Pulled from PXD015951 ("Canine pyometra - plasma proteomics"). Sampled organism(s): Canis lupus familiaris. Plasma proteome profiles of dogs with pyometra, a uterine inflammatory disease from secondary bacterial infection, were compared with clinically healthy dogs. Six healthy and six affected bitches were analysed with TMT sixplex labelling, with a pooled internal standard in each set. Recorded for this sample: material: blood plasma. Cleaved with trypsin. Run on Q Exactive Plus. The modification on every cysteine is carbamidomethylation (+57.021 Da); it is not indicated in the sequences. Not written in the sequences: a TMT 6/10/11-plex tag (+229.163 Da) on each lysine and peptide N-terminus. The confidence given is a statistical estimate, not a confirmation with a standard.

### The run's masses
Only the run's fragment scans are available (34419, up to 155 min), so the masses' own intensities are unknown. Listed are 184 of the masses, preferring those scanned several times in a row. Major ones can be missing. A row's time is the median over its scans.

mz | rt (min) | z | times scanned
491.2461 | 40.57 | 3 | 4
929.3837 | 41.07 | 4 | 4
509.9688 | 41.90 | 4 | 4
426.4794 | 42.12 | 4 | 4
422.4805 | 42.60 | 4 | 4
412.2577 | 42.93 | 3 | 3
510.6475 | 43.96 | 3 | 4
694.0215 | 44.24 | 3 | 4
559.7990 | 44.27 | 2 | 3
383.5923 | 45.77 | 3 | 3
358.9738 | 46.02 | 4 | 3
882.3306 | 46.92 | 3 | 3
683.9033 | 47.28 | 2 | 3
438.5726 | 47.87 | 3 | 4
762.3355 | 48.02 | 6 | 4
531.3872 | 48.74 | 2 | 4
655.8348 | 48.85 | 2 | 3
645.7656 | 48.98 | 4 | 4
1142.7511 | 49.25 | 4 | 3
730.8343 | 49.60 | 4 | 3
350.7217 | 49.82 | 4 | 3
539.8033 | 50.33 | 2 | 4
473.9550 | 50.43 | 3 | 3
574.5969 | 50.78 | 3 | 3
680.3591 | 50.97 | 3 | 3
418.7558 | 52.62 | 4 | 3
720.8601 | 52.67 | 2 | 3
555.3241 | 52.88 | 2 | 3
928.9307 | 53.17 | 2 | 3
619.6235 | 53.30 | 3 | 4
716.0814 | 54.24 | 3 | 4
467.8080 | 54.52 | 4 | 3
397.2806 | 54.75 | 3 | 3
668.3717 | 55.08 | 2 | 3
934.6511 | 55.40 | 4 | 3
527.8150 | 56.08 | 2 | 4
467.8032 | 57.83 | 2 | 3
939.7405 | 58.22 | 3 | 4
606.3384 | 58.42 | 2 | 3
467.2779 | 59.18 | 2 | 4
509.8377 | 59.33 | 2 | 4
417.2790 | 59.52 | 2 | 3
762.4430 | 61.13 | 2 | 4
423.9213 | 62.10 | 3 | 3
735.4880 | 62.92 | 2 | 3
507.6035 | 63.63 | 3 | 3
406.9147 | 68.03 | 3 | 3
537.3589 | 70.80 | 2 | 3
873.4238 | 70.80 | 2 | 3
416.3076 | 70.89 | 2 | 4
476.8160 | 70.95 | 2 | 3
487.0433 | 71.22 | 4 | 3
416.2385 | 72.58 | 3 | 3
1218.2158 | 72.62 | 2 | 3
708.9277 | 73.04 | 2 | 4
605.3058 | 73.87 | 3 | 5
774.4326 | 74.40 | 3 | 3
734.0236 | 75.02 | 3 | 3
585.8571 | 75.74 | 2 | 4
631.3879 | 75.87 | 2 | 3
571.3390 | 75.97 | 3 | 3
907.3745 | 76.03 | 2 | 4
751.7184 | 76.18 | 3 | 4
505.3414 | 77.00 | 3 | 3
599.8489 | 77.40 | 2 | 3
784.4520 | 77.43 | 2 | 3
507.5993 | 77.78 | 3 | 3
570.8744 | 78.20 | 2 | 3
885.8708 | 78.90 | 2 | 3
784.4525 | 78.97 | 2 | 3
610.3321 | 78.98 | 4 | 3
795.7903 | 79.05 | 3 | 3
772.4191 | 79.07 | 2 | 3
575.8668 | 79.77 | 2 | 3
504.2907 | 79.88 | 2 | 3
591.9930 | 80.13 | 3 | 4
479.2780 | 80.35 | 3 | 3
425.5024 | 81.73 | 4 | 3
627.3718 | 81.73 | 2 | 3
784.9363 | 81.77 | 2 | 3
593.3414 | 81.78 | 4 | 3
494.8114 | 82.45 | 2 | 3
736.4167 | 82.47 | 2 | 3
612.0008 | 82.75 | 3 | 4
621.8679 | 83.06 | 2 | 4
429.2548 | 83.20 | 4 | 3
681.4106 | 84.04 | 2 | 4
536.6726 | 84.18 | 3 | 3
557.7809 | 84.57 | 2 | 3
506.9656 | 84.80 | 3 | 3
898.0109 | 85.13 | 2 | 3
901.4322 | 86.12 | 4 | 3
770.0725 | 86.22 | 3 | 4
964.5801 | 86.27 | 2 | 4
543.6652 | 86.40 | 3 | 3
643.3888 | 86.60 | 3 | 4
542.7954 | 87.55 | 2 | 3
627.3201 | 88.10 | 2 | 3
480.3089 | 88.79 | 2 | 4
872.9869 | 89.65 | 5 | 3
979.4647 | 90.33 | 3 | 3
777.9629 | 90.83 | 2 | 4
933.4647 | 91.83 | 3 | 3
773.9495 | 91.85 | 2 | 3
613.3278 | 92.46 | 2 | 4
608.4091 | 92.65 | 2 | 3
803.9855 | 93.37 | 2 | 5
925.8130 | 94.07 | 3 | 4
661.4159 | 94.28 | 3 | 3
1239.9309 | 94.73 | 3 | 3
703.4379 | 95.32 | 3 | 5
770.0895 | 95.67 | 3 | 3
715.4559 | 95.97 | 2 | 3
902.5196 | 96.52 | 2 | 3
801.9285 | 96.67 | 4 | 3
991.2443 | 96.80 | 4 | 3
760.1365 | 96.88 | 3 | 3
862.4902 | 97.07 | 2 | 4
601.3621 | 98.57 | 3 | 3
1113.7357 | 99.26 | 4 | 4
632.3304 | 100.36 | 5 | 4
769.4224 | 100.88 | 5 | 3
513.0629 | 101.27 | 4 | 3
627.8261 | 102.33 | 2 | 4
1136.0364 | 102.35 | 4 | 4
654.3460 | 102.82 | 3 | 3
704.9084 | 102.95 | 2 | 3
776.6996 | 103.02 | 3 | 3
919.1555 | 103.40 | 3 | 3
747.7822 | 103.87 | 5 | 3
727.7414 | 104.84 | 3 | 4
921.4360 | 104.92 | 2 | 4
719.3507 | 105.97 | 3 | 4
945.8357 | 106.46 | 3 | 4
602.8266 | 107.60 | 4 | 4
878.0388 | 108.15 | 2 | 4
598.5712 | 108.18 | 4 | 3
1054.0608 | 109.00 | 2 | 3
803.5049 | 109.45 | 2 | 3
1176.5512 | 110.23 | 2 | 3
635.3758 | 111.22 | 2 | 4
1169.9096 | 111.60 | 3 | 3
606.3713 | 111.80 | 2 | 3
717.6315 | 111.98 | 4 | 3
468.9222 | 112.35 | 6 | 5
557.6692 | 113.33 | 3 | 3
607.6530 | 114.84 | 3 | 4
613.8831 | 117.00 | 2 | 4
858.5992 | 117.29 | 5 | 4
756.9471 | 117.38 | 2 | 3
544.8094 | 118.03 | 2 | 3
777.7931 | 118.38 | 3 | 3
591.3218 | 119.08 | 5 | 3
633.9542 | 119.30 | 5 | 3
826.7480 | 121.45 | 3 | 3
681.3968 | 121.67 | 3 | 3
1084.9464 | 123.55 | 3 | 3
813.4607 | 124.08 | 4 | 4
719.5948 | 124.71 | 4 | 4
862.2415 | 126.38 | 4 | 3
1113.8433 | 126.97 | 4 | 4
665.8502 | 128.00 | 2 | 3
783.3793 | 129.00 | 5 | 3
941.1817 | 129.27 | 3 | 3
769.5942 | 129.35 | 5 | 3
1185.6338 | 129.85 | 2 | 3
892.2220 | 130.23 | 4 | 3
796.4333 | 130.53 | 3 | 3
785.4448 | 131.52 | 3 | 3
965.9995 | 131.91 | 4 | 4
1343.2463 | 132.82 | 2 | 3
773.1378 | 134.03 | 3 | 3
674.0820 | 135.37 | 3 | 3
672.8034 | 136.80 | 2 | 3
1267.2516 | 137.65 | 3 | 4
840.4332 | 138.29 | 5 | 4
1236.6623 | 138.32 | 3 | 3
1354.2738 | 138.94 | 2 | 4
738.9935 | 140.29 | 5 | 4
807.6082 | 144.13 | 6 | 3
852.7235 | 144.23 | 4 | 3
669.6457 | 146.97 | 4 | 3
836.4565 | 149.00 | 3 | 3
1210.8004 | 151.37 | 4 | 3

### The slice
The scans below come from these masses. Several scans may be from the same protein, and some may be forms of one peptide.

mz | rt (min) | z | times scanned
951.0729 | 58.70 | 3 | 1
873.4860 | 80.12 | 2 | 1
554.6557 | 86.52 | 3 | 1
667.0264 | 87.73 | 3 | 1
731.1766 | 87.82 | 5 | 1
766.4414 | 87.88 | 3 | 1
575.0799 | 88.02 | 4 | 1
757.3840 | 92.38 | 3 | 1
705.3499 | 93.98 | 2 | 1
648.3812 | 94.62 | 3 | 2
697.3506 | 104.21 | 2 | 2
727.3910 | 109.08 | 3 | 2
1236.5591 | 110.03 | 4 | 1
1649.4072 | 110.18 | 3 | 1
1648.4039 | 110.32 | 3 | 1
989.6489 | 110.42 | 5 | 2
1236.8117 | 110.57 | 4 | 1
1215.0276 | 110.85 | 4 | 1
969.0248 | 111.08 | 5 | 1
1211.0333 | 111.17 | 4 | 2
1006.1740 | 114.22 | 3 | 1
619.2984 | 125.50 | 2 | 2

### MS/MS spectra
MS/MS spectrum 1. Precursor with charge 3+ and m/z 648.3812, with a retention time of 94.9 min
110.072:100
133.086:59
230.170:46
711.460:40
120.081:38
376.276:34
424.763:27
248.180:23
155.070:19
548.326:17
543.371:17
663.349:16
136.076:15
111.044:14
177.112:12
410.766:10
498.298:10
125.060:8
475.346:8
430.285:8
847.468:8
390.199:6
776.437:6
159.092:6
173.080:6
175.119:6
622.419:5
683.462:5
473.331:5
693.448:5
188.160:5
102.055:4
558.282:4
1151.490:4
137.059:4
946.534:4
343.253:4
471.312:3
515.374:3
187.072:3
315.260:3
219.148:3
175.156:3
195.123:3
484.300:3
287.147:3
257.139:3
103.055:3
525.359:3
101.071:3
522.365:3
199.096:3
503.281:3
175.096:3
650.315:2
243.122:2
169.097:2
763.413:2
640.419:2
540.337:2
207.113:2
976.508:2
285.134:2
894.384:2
Fragment annotation: 376.276 -> y1 +K | 548.326 -> y3 +GD | 663.349 -> y4 +N[Deamidated] | 776.437 -> y5 +L | 847.468 -> y6 +A | 946.534 -> y7 +V | 343.253 -> b1 +L | 430.285 -> b2 +S | 543.371 -> b3 +I | 640.419 -> b4 +P | 711.460 -> b5 +A | 424.763 -> b6^2 +H | 498.298 -> b7^2 +F | 525.359 -> b3-H2O | 622.419 -> b4-H2O | 693.448 -> b5-H2O | 315.260 -> a1 | 515.374 -> a3 | 683.462 -> a5 | 169.097 -> internal PA | 257.139 -> internal HF-CO | 285.134 -> internal HF | 110.072 -> Imm-H | 120.081 -> Imm-F | 230.170 -> cleaved tag
Interpretation: LSIPAHFVALN[Deamidated]GDK with an M+2 precursor
Posterior probability: 0.90
Close rivals: none

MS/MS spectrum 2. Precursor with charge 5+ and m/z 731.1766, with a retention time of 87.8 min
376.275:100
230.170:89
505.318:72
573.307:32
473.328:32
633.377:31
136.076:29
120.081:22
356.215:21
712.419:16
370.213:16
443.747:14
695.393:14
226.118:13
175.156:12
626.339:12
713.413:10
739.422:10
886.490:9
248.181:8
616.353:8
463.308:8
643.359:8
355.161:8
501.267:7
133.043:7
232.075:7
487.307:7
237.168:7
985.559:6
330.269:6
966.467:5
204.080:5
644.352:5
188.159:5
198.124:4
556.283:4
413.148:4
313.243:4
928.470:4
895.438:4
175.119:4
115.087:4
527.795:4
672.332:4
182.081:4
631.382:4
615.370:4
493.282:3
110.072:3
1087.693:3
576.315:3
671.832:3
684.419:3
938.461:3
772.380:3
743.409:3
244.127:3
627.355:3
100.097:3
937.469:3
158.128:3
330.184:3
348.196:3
Fragment annotation: nothing assigned
Interpretation: none found

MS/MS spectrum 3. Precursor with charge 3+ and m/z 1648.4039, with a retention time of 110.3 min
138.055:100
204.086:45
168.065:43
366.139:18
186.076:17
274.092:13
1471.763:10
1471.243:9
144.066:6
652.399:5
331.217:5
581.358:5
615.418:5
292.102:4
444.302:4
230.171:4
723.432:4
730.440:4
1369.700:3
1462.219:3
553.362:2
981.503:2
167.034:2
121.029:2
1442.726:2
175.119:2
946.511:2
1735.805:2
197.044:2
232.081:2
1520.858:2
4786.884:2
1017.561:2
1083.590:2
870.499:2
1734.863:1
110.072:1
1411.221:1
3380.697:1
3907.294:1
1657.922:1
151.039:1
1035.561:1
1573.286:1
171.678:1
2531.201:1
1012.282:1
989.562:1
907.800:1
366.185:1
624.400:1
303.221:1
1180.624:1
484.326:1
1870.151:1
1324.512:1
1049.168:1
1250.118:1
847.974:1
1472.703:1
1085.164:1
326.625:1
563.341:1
Fragment annotation: 175.119 -> y1 +R | 615.418 -> y5 | 730.440 -> y6 +D | 946.511 -> y8 +TD | 1083.590 -> y9 +H | 331.217 -> b1 +T | 444.302 -> b2 +I | 581.358 -> b3 +H | 652.399 -> b4 +A | 723.432 -> b5 +A | 870.499 -> b6 +F | 1017.561 -> b7 +F | 1180.624 -> b8 +Y | 1442.726 -> b10 +FD | 563.341 -> b3-H2O | 303.221 -> a1 | 553.362 -> a3 | 624.400 -> a4 | 138.055 -> HexNAc fragment oxonium | 144.066 -> HexNAc fragment oxonium | 168.065 -> HexNAc-2H2O oxonium | 186.076 -> HexNAc-H2O oxonium | 204.086 -> HexNAc oxonium | 274.092 -> NeuAc-H2O oxonium | 292.102 -> NeuAc oxonium | 366.139 -> HexHexNAc oxonium | 1369.700 -> Y0^2 | 1471.243 -> Y1^2 | 1734.863 -> Y4^2 | 110.072 -> Imm-H | 230.171 -> cleaved tag
Interpretation: TIHAAFFYFDVN[Glycan:HexNAc4Hex5NeuAc2]HTDDTILLR
Posterior probability: 0.90
Close rivals: none

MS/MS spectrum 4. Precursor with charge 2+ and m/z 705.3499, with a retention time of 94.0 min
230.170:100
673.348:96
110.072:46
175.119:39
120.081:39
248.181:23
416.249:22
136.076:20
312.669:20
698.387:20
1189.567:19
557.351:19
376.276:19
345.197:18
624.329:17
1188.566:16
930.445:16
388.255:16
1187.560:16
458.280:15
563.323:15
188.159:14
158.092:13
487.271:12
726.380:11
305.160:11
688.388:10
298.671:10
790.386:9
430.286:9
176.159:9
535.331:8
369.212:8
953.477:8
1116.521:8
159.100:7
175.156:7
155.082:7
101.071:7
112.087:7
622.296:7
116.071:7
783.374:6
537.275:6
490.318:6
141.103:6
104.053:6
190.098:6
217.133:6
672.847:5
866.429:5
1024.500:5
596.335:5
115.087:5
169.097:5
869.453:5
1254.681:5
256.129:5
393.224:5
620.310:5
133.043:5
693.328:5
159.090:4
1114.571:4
Fragment annotation: 175.119 -> y1 +R | 393.224 -> y3 +AF | 537.275 -> y5 +GS | 416.249 -> b1 +W | 563.323 -> b2 +F | 726.380 -> b3 +Y | 930.445 -> b5 +M[Oxidation]G | 158.092 -> y1-NH3 | 305.160 -> y2-NH3 | 783.374 -> y7-CH4SO | 953.477 -> b6-CH4SO | 388.255 -> a1 | 698.387 -> a3 | 673.348 -> p-CH4SO^2 | 104.053 -> Imm-M | 112.087 -> Imm-R-NH3 | 120.081 -> Imm-F | 136.076 -> Imm-Y | 159.090 -> Imm-W | 230.170 -> cleaved tag
Interpretation: WFYM[Oxidation]GSAFR
Posterior probability: 0.99
Close rivals: none

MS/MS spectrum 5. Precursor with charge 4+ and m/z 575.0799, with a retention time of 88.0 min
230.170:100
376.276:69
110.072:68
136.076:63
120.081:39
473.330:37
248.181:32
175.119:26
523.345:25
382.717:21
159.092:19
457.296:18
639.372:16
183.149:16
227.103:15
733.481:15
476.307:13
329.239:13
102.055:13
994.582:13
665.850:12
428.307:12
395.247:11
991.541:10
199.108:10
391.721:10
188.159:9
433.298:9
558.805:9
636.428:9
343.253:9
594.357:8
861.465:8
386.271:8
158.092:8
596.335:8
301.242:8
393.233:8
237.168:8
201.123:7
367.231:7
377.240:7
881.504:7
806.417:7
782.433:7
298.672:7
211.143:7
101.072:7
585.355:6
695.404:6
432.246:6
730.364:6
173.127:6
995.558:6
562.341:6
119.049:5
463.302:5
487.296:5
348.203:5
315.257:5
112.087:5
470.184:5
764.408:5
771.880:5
Fragment annotation: 376.276 -> y1 +K | 523.345 -> y2 +F | 636.428 -> y3 +L | 733.481 -> y4 +P | 367.231 -> b1 +H | 596.335 -> b3 +TQ | 298.672 -> b3^2 | 695.404 -> b4 +V | 348.203 -> b4^2 | 782.433 -> b5 +S | 391.721 -> b5^2 | 881.504 -> b6 +V | 994.582 -> b7 +L | 382.717 -> b5-H2O^2 | 432.246 -> b6-H2O^2 | 470.184 -> internal PEGGE | 101.072 -> Imm-Q | 102.055 -> Imm-E | 110.072 -> Imm-H | 120.081 -> Imm-F | 230.170 -> cleaved tag
Interpretation: HTQVSVLPEGGETPLFK
Posterior probability: 0.99
Close rivals: none

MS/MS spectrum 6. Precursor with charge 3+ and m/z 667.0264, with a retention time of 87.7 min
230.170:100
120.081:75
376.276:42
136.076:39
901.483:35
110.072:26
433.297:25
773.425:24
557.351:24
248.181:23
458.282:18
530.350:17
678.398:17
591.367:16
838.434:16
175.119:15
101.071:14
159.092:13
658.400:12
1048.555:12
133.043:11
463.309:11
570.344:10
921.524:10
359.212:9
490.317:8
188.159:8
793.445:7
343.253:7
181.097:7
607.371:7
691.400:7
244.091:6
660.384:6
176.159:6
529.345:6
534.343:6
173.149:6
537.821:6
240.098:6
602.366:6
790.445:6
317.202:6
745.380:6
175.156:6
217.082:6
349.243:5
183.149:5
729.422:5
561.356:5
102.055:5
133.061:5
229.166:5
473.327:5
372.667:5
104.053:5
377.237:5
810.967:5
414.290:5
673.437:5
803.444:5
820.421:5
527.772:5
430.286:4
Fragment annotation: 376.276 -> y1 +K | 433.297 -> y2 +G | 534.343 -> y3 +T | 591.367 -> y4 +G | 678.398 -> y5 +S | 838.434 -> y6 +C | 359.212 -> b1 +E | 458.282 -> b2 +V | 557.351 -> b3 +V | 658.400 -> b4 +T | 773.425 -> b5 +D | 901.483 -> b6 +Q | 1048.555 -> b7 +F | 660.384 -> y5-H2O | 820.421 -> y6-H2O | 430.286 -> a2 | 217.082 -> internal TD | 244.091 -> internal DQ | 101.071 -> Imm-Q | 102.055 -> Imm-E | 120.081 -> Imm-F | 133.043 -> Imm-C(cam) | 230.170 -> cleaved tag
Interpretation: EVVTDQFLCSGTGK
Posterior probability: 0.99
Close rivals: none

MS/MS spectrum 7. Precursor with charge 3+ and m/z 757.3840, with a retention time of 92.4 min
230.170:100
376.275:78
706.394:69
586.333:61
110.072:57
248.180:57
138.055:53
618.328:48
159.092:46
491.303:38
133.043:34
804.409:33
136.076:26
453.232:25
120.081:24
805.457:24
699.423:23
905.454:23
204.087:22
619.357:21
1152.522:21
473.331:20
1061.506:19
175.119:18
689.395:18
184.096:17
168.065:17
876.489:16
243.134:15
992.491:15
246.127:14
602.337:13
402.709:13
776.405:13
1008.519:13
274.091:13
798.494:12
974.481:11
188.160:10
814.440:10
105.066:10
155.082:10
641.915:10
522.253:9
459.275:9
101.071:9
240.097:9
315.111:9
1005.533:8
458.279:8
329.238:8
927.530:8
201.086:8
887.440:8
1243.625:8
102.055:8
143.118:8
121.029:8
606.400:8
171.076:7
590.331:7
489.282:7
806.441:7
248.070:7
Fragment annotation: 376.275 -> y1 +K | 491.303 -> y2 +D | 619.357 -> y3 +Q | 706.394 -> y4 +S | 805.457 -> y5 +V | 876.489 -> y6 +A | 1005.533 -> y7 +E | 489.282 -> b3 +TGT | 618.328 -> b4 +E | 804.409 -> b5 +W | 905.454 -> b6 +T | 992.491 -> b7 +S | 1152.522 -> b8 +C | 602.337 -> y3-NH3 | 887.440 -> b6-H2O | 974.481 -> b7-H2O | 590.331 -> a4 | 101.071 -> Imm-Q | 102.055 -> Imm-E | 133.043 -> Imm-C(cam) | 159.092 -> Imm-W | 230.170 -> cleaved tag
Interpretation: TGTEWTSCIEAVSQDK
Posterior probability: 0.99
Close rivals: none

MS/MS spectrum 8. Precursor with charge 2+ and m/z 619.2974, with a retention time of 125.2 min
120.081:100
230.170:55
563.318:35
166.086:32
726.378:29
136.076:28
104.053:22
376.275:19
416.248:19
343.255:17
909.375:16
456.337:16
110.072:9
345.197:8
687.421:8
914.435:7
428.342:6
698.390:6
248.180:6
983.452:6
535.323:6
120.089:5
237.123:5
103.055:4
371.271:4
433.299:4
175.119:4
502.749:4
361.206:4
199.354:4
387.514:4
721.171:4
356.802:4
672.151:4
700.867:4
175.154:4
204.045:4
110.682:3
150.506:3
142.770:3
Relative to scan 4, the neutral mass is about 172.11 Da lighter. The peaks in common include scan 4's b1, b2 and b3.
Fragment annotation: 166.086 -> y1 +F | 237.123 -> y2 +A | 416.248 -> b1 +W | 563.318 -> b2 +F | 726.378 -> b3 +Y | 914.435 -> b5 +MG | 983.452 -> b6-H2O | 535.323 -> a2 | 698.390 -> a3 | 104.053 -> Imm-M | 120.081 -> Imm-F | 136.076 -> Imm-Y | 230.170 -> cleaved tag
Interpretation: WFYMGSAF
Posterior probability: 0.99
Close rivals: none

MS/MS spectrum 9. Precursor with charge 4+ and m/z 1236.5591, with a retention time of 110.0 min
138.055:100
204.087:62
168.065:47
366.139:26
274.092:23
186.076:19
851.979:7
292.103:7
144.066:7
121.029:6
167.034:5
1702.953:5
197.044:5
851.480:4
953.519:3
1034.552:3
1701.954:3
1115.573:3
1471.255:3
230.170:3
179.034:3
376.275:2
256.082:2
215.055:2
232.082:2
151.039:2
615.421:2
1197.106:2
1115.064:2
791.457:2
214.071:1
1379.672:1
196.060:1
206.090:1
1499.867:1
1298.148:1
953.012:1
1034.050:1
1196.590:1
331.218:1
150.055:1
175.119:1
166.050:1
Fragment annotation: nothing assigned
Interpretation: unknown

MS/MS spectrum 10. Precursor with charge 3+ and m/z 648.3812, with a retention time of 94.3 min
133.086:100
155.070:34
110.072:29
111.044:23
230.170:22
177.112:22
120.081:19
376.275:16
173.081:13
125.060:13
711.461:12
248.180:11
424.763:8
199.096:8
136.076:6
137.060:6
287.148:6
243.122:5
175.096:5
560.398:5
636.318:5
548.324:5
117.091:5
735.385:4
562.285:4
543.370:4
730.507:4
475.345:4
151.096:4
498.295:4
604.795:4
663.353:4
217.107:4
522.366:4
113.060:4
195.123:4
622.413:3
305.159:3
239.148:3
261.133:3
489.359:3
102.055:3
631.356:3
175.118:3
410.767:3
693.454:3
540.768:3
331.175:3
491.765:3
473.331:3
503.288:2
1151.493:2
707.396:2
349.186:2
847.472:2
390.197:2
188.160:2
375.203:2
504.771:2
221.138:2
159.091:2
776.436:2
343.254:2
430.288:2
Fragment annotation: 376.275 -> y1 +K | 548.324 -> y3 +GD | 663.353 -> y4 +N[Deamidated] | 776.436 -> y5 +L | 847.472 -> y6 +A | 343.254 -> b1 +L | 430.288 -> b2 +S | 543.370 -> b3 +I | 711.461 -> b5 +PA | 424.763 -> b6^2 +H | 498.295 -> b7^2 +F | 622.413 -> b4-H2O | 693.454 -> b5-H2O | 110.072 -> Imm-H | 120.081 -> Imm-F | 230.170 -> cleaved tag
Interpretation: LSIPAHFVALN[Deamidated]GDK with an M+2 precursor
Posterior probability: 0.65
Close rivals: anything else, 0.35

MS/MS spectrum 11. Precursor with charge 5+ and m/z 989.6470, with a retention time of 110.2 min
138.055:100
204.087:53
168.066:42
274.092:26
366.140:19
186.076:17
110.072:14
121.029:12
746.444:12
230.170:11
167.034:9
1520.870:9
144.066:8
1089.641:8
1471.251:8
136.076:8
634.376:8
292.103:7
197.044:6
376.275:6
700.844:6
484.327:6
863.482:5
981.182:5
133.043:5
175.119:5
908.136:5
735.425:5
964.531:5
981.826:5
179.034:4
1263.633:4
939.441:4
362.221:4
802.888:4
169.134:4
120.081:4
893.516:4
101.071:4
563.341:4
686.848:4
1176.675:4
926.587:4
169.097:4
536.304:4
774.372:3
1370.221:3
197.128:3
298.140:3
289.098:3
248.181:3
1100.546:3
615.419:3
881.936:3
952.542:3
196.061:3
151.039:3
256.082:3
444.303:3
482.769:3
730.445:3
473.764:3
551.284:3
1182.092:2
Fragment annotation: nothing assigned
Interpretation: unknown

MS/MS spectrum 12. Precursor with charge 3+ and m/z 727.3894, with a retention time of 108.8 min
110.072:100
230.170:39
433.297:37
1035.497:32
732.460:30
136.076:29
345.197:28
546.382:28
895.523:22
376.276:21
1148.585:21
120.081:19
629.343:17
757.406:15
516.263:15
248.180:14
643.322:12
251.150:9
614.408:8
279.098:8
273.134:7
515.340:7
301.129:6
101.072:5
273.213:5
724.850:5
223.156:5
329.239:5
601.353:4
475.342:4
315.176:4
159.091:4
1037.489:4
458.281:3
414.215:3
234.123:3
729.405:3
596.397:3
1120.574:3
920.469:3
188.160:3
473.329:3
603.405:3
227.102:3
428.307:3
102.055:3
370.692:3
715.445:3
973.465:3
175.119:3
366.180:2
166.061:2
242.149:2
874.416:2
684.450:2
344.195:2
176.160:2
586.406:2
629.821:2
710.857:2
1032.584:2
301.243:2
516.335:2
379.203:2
Fragment annotation: 376.276 -> y1 +K | 433.297 -> y2 +G | 546.382 -> y3 +L | 732.460 -> y4 +W | 895.523 -> y5 +Y | 1032.584 -> y6 +H | 345.197 -> b1 +N[Deamidated] | 516.263 -> b3 +GN | 629.343 -> b4 +L | 757.406 -> b5 +Q | 920.469 -> b6 +Y | 1035.497 -> b7 +D | 1148.585 -> b8 +L | 643.322 -> b9^2 +H | 724.850 -> b10^2 +Y | 601.353 -> a4 | 729.405 -> a5 | 223.156 -> internal LH-CO | 242.149 -> internal LQ | 251.150 -> internal LH | 273.134 -> internal HY-CO | 279.098 -> internal YD | 301.129 -> internal HY | 366.180 -> internal DLH | 414.215 -> internal LHY | 101.072 -> Imm-Q | 110.072 -> Imm-H | 136.076 -> Imm-Y | 159.091 -> Imm-W | 230.170 -> cleaved tag
Interpretation: N[Deamidated]GNLQYDLHYWLGK
Posterior probability: 0.99
Close rivals: none

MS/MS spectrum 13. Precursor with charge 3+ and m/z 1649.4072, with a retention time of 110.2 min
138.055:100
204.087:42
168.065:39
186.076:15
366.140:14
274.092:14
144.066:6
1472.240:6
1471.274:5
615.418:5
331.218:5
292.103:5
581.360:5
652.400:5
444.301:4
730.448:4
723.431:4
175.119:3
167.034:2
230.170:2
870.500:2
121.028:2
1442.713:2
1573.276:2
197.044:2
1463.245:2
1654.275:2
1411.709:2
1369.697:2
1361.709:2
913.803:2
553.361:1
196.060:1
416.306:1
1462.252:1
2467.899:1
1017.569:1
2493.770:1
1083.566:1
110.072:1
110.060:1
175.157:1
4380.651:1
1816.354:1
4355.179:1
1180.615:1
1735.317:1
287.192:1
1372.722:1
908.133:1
Fragment annotation: 175.119 -> y1 +R | 615.418 -> y5 | 730.448 -> y6 +D | 1083.566 -> y9 +HTD | 1411.709 -> y12 +DVN | 331.218 -> b1 +T | 444.301 -> b2 +I | 581.360 -> b3 +H | 652.400 -> b4 +A | 723.431 -> b5 +A | 870.500 -> b6 +F | 1017.569 -> b7 +F | 1180.615 -> b8 +Y | 1442.713 -> b10 +FD | 416.306 -> a2 | 553.361 -> a3 | 138.055 -> HexNAc fragment oxonium | 144.066 -> HexNAc fragment oxonium | 168.065 -> HexNAc-2H2O oxonium | 186.076 -> HexNAc-H2O oxonium | 204.087 -> HexNAc oxonium | 274.092 -> NeuAc-H2O oxonium | 292.103 -> NeuAc oxonium | 366.140 -> HexHexNAc oxonium | 1369.697 -> Y0^2 | 1471.274 -> Y1^2 | 110.072 -> Imm-H | 230.170 -> cleaved tag
Interpretation: TIHAAFFYFDVNHTDDTILLR carrying about 2206 Da of N-glycan of unsettled composition, taking the precursor as the M+2 isotope peak
Posterior probability: 0.90
Close rivals: none

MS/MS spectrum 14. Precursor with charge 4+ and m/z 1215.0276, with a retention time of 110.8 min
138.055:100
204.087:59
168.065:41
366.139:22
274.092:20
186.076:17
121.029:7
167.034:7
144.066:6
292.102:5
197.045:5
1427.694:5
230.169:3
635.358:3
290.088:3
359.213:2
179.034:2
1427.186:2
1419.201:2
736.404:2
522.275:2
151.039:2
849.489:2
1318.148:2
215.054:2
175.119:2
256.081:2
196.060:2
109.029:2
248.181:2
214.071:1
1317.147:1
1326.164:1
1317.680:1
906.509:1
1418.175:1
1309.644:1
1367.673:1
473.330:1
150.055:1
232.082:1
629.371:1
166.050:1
Fragment annotation: nothing assigned
Interpretation: not identified

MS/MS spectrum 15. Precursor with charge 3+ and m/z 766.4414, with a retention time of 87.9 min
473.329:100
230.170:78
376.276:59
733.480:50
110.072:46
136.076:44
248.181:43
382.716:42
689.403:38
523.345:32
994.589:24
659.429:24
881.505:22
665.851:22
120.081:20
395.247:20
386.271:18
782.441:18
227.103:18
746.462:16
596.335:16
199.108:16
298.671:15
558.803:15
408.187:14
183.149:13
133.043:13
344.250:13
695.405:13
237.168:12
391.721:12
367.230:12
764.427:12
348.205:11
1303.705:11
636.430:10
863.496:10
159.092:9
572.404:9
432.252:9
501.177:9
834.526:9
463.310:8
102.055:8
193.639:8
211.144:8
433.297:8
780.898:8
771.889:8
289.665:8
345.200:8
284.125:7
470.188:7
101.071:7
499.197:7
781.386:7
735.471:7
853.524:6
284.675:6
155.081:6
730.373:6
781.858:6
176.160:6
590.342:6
The same neutral mass as scan 5, at another charge and at about the same time. Shared peaks include scan 5's b5, b5^2, b6, b7, y1, y2, y3 and y4.
Fragment annotation: 376.276 -> y1 +K | 523.345 -> y2 +F | 636.430 -> y3 +L | 733.480 -> y4 +P | 834.526 -> y5 +T | 1303.705 -> y10 | 367.230 -> b1 +H | 596.335 -> b3 +TQ | 298.671 -> b3^2 | 695.405 -> b4 +V | 348.205 -> b4^2 | 782.441 -> b5 +S | 391.721 -> b5^2 | 881.505 -> b6 +V | 994.589 -> b7 +L | 289.665 -> b3-H2O^2 | 764.427 -> b5-H2O | 382.716 -> b5-H2O^2 | 863.496 -> b6-H2O | 432.252 -> b6-H2O^2 | 284.125 -> internal PEG | 470.188 -> internal PEGGE | 101.071 -> Imm-Q | 102.055 -> Imm-E | 110.072 -> Imm-H | 120.081 -> Imm-F | 230.170 -> cleaved tag
Interpretation: HTQVSVLPEGGETPLFK
Posterior probability: 0.90
Close rivals: none

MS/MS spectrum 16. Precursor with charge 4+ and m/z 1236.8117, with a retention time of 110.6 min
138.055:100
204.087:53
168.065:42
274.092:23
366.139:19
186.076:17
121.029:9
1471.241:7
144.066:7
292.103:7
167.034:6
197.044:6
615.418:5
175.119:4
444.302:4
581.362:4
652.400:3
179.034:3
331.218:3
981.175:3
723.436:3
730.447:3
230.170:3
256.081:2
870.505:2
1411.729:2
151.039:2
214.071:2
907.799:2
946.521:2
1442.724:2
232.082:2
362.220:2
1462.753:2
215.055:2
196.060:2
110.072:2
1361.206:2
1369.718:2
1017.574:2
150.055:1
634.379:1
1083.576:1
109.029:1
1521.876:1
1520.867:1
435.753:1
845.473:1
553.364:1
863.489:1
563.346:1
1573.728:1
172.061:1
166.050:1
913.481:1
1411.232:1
Fragment annotation: 175.119 -> y1 +R | 615.418 -> y5 | 730.447 -> y6 +D | 845.473 -> y7 +D | 946.521 -> y8 +T | 1083.576 -> y9 +H | 1411.729 -> y12 +DVN | 331.218 -> b1 +T | 444.302 -> b2 +I | 581.362 -> b3 +H | 652.400 -> b4 +A | 723.436 -> b5 +A | 362.220 -> b5^2 | 870.505 -> b6 +F | 435.753 -> b6^2 | 1017.574 -> b7 +F | 1442.724 -> b10 +YFD | 563.346 -> b3-H2O | 553.364 -> a3 | 138.055 -> HexNAc fragment oxonium | 144.066 -> HexNAc fragment oxonium | 168.065 -> HexNAc-2H2O oxonium | 186.076 -> HexNAc-H2O oxonium | 204.087 -> HexNAc oxonium | 274.092 -> NeuAc-H2O oxonium | 292.103 -> NeuAc oxonium | 366.139 -> HexHexNAc oxonium | 913.481 -> Y0^3 | 981.175 -> Y1^3 | 1369.718 -> Y0^2 | 1471.241 -> Y1^2 | 110.072 -> Imm-H | 230.170 -> cleaved tag
Interpretation: TIHAAFFYFDVNHTDDTILLR carrying about 2206 Da of N-glycan of unsettled composition
Posterior probability: 0.90
Close rivals: none

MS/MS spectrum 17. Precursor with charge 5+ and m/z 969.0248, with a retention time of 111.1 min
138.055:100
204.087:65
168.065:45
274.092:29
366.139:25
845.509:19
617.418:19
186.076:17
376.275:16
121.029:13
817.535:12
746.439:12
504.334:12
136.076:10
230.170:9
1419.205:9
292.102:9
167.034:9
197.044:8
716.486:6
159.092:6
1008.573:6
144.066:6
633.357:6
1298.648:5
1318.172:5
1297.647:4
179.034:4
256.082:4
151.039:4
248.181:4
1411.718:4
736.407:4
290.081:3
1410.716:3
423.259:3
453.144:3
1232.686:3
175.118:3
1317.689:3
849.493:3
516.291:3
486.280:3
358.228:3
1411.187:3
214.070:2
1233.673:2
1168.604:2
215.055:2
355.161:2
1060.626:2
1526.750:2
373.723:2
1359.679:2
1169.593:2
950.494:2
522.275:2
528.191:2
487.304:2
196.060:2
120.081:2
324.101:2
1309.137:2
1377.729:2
Fragment annotation: nothing assigned
Interpretation: unassigned

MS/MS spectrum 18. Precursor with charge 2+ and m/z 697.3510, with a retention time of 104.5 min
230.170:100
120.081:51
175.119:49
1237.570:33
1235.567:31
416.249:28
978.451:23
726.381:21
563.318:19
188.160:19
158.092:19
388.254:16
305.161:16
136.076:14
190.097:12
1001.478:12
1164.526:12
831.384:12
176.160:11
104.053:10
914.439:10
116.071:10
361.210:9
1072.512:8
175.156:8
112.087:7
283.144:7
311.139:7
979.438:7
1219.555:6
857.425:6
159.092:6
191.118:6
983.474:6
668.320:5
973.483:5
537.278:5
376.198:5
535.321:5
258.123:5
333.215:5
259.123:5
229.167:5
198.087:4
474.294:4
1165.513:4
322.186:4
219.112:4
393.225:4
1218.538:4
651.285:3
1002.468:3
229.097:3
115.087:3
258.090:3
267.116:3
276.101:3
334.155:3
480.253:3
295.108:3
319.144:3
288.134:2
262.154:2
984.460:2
Against scan 4, the neutral mass is about 16.00 Da lighter. Recurring here: scan 4's b1, b2, b3, y1, y3 and y5. Shifted by that mass: scan 4's b5 to 914.439.
Fragment annotation: 175.119 -> y1 +R | 322.186 -> y2 +F | 393.225 -> y3 +A | 480.253 -> y4 +S | 537.278 -> y5 +G | 668.320 -> y6 +M | 831.384 -> y7 +Y | 978.451 -> y8 +F | 416.249 -> b1 +W | 563.318 -> b2 +F | 726.381 -> b3 +Y | 857.425 -> b4 +M | 914.439 -> b5 +G | 1001.478 -> b6 +S | 1072.512 -> b7 +A | 158.092 -> y1-NH3 | 305.161 -> y2-NH3 | 376.198 -> y3-NH3 | 983.474 -> b6-H2O | 388.254 -> a1 | 535.321 -> a2 | 973.483 -> a6 | 191.118 -> internal AF-CO | 219.112 -> internal AF | 258.090 -> internal MGS-H2O | 267.116 -> internal YM-CO | 276.101 -> internal MGS | 283.144 -> internal FY-CO | 295.108 -> internal YM | 311.139 -> internal FY | 104.053 -> Imm-M | 112.087 -> Imm-R-NH3 | 120.081 -> Imm-F | 136.076 -> Imm-Y | 159.092 -> Imm-W | 230.170 -> cleaved tag
Interpretation: WFYMGSAFR
Posterior probability: 0.99
Close rivals: none

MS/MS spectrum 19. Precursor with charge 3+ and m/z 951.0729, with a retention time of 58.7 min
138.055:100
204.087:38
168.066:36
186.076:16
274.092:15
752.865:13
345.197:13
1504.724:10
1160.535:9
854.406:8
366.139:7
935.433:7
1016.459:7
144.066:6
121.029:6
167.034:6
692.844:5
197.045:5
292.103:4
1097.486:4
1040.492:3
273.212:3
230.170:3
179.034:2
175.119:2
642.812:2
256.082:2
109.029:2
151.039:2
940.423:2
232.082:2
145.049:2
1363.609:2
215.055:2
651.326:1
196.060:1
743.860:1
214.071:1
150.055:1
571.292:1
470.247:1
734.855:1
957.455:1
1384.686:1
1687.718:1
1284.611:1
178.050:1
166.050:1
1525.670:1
Fragment annotation: 175.119 -> y1 +R | 470.247 -> y4 +HSA | 957.455 -> y8 | 345.197 -> b1 +D | 571.292 -> b3 +PE | 940.423 -> y8-NH3 | 138.055 -> HexNAc fragment oxonium | 144.066 -> HexNAc fragment oxonium | 168.066 -> HexNAc-2H2O oxonium | 186.076 -> HexNAc-H2O oxonium | 204.087 -> HexNAc oxonium | 274.092 -> NeuAc-H2O oxonium | 292.103 -> NeuAc oxonium | 366.139 -> HexHexNAc oxonium | 651.326 -> Y0^2 | 752.865 -> Y1^2 | 854.406 -> Y2^2 | 935.433 -> Y3^2 | 1016.459 -> Y4^2 | 1097.486 -> Y5^2 | 1504.724 -> Y1 | 230.170 -> cleaved tag
Interpretation: DPEFN[Glycan:HexNAc3Hex4NeuAc1]HSAR with an M+1 precursor
Posterior probability: 0.90
Close rivals: none

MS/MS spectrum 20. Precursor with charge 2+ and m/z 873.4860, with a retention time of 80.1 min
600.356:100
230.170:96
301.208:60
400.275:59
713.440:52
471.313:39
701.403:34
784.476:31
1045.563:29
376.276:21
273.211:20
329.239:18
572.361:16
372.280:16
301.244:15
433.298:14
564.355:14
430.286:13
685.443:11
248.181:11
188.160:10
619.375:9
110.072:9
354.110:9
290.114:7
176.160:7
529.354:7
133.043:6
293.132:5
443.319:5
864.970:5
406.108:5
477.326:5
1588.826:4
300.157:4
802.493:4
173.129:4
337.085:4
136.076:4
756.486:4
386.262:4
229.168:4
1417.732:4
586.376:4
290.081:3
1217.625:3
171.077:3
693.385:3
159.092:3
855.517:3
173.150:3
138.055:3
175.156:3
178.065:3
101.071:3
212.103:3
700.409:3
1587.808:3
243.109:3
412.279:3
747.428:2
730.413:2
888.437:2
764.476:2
Fragment annotation: 376.276 -> y1 +K | 433.298 -> y2 +G | 619.375 -> y3 +W | 1045.563 -> y7 | 1417.732 -> y11 | 329.239 -> b1 +V | 430.286 -> b2 +T | 529.354 -> b3 +V | 586.376 -> b4 +G | 701.403 -> b5 +D | 730.413 -> y4-NH3 | 412.279 -> b2-H2O | 301.244 -> a1 | 864.970 -> p-NH3^2 | 101.071 -> Imm-Q | 159.092 -> Imm-W | 230.170 -> cleaved tag
Interpretation: VTVGDPNSQWGK
Posterior probability: 0.99
Close rivals: none

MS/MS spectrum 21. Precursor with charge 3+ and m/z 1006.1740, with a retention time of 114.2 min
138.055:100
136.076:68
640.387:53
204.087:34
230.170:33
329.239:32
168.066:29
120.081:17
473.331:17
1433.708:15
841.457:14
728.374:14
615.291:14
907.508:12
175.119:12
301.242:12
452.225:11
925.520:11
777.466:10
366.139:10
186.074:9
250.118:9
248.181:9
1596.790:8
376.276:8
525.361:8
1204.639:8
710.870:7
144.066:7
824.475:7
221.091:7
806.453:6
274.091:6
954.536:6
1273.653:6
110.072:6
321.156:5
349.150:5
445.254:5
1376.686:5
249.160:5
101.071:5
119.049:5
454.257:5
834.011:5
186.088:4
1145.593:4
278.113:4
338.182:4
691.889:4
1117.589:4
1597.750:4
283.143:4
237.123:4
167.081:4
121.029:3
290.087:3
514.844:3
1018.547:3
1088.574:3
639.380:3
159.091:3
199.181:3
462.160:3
Fragment annotation: 175.119 -> y1 +R | 338.182 -> y2 +Y | 452.225 -> y3 +N | 615.291 -> y4 +Y | 728.374 -> y5 +L | 841.457 -> y6 +I | 954.536 -> y7 +I | 1204.639 -> y9 +SY | 1376.686 -> y11 +GD | 1433.708 -> y12 +G | 1596.790 -> y13 +Y | 329.239 -> b1 +V | 525.361 -> b3 +PV | 640.387 -> b4 +D | 824.475 -> b6 +PS | 925.520 -> b7 +T | 1088.574 -> b8 +Y | 1145.593 -> b9 +G | 1273.653 -> b10 +Q | 321.156 -> y2-NH3 | 806.453 -> b6-H2O | 907.508 -> b7-H2O | 301.242 -> a1 | 186.088 -> internal GQ | 221.091 -> internal YG | 250.118 -> internal YN-CO | 278.113 -> internal YN | 349.150 -> internal YGQ | 101.071 -> Imm-Q | 120.081 -> Imm-F | 136.076 -> Imm-Y | 230.170 -> cleaved tag
Interpretation: VPVDPSTYGQFYGGDSYIILYNYR
Posterior probability: 0.99
Close rivals: none

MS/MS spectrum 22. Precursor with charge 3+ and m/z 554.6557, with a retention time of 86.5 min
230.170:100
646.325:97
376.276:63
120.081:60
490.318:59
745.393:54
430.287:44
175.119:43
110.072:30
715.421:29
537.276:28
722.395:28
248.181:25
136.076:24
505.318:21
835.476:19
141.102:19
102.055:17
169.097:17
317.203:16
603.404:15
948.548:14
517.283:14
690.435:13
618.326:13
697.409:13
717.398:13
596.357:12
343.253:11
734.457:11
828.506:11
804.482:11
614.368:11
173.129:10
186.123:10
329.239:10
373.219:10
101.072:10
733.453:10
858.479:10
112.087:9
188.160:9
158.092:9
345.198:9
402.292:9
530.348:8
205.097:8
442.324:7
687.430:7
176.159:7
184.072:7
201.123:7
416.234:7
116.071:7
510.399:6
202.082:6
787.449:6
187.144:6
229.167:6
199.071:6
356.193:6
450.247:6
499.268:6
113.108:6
Fragment annotation: 376.276 -> y1 +K | 490.318 -> y2 +N | 603.404 -> y3 +L | 690.435 -> y4 +S | 804.482 -> y5 +N | 345.198 -> b1 +D | 416.234 -> b2 +A | 517.283 -> b3 +T | 646.325 -> b4 +E | 745.393 -> b5 +V | 858.479 -> b6 +I | 787.449 -> y5-NH3 | 499.268 -> b3-H2O | 317.203 -> a1 | 618.326 -> a4 | 717.398 -> a5 | 102.055 -> Imm-E | 230.170 -> cleaved tag
Interpretation: DATEVINSLNK
Posterior probability: 0.99
Close rivals: none

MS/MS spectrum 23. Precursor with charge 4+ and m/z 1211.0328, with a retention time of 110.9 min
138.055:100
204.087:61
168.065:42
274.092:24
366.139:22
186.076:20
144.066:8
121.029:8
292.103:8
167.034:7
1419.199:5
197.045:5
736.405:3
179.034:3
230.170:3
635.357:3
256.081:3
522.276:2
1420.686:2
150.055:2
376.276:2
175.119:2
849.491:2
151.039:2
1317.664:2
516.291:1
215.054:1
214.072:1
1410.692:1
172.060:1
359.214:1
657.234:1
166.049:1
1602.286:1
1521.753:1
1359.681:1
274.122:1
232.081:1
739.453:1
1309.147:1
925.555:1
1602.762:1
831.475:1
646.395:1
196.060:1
Fragment annotation: nothing assigned
Interpretation: no peptide assigned

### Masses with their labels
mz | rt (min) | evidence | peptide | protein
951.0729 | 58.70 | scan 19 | DPEFN[Glycan:HexNAc3Hex4NeuAc1]HSAR with an M+1 precursor | Lipocalin/cytosolic fatty-acid binding domain-containing protein (A0A8C0NNL4)
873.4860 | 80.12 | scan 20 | VTVGDPNSQWGK | Complement C2 (A0A8I3NQQ5)
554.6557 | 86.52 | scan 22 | DATEVINSLNK | Complement C2 (A0A8I3NQQ5)
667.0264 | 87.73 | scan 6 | EVVTDQFLCSGTGK | Complement C2 (A0A8I3NQQ5)
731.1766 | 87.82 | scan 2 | unknown | -
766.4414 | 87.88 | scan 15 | HTQVSVLPEGGETPLFK | GSN
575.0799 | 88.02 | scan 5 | HTQVSVLPEGGETPLFK | GSN
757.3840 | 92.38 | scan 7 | TGTEWTSCIEAVSQDK | Complement C2 (A0A8I3NQQ5)
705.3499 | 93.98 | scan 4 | WFYM[Oxidation]GSAFR | Lipocalin/cytosolic fatty-acid binding domain-containing protein (A0A8C0NNL4)
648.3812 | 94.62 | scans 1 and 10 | LSIPAHFVALN[Deamidated]GDK with an M+2 precursor | Complement C2 (A0A8I3NQQ5)
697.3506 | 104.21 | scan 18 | WFYMGSAFR | Lipocalin/cytosolic fatty-acid binding domain-containing protein (A0A8C0NNL4)
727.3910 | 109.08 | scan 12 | N[Deamidated]GNLQYDLHYWLGK | GSN
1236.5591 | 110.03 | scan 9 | unknown | -
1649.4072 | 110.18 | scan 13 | TIHAAFFYFDVNHTDDTILLR with an N-glycan of about 2206 Da, composition not settled, taking the precursor as the M+2 isotope peak | Lipocalin/cytosolic fatty-acid binding domain-containing protein (A0A8C0NNL4)
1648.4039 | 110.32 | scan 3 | TIHAAFFYFDVN[Glycan:HexNAc4Hex5NeuAc2]HTDDTILLR | Lipocalin/cytosolic fatty-acid binding domain-containing protein (A0A8C0NNL4)
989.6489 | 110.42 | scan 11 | unknown | -
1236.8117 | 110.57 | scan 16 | TIHAAFFYFDVNHTDDTILLR carrying about 2206 Da of N-glycan of unsettled composition | Lipocalin/cytosolic fatty-acid binding domain-containing protein (A0A8C0NNL4)
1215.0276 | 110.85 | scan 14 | unknown | -
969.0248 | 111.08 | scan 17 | unknown | -
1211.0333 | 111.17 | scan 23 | unknown | -
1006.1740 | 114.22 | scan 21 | VPVDPSTYGQFYGGDSYIILYNYR | GSN
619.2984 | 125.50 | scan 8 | WFYMGSAF | Lipocalin/cytosolic fatty-acid binding domain-containing protein (A0A8C0NNL4)

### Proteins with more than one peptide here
- Scans 1, 6, 7, 20 and 22: 5 peptides of Complement C2 (C2, A0A8I3NQQ5). These scans cover residues 350-360, 555-566, 646-659, 666-681 and 692-705 of its 784 residues. Scan 10 may belong here too.
- Scans 3, 4, 8, 13, 16, 18 and 19: 4 peptides of Lipocalin/cytosolic fatty-acid binding domain-containing protein (A0A8C0NNL4). These scans cover residues 157-195 of its 319 residues.
- Scans 5, 12, 15 and 21: 3 peptides of Gelsolin (GSN, A0A8I3P0N3). These scans cover residues 194-207, 463-479 and 547-570 of its 871 residues.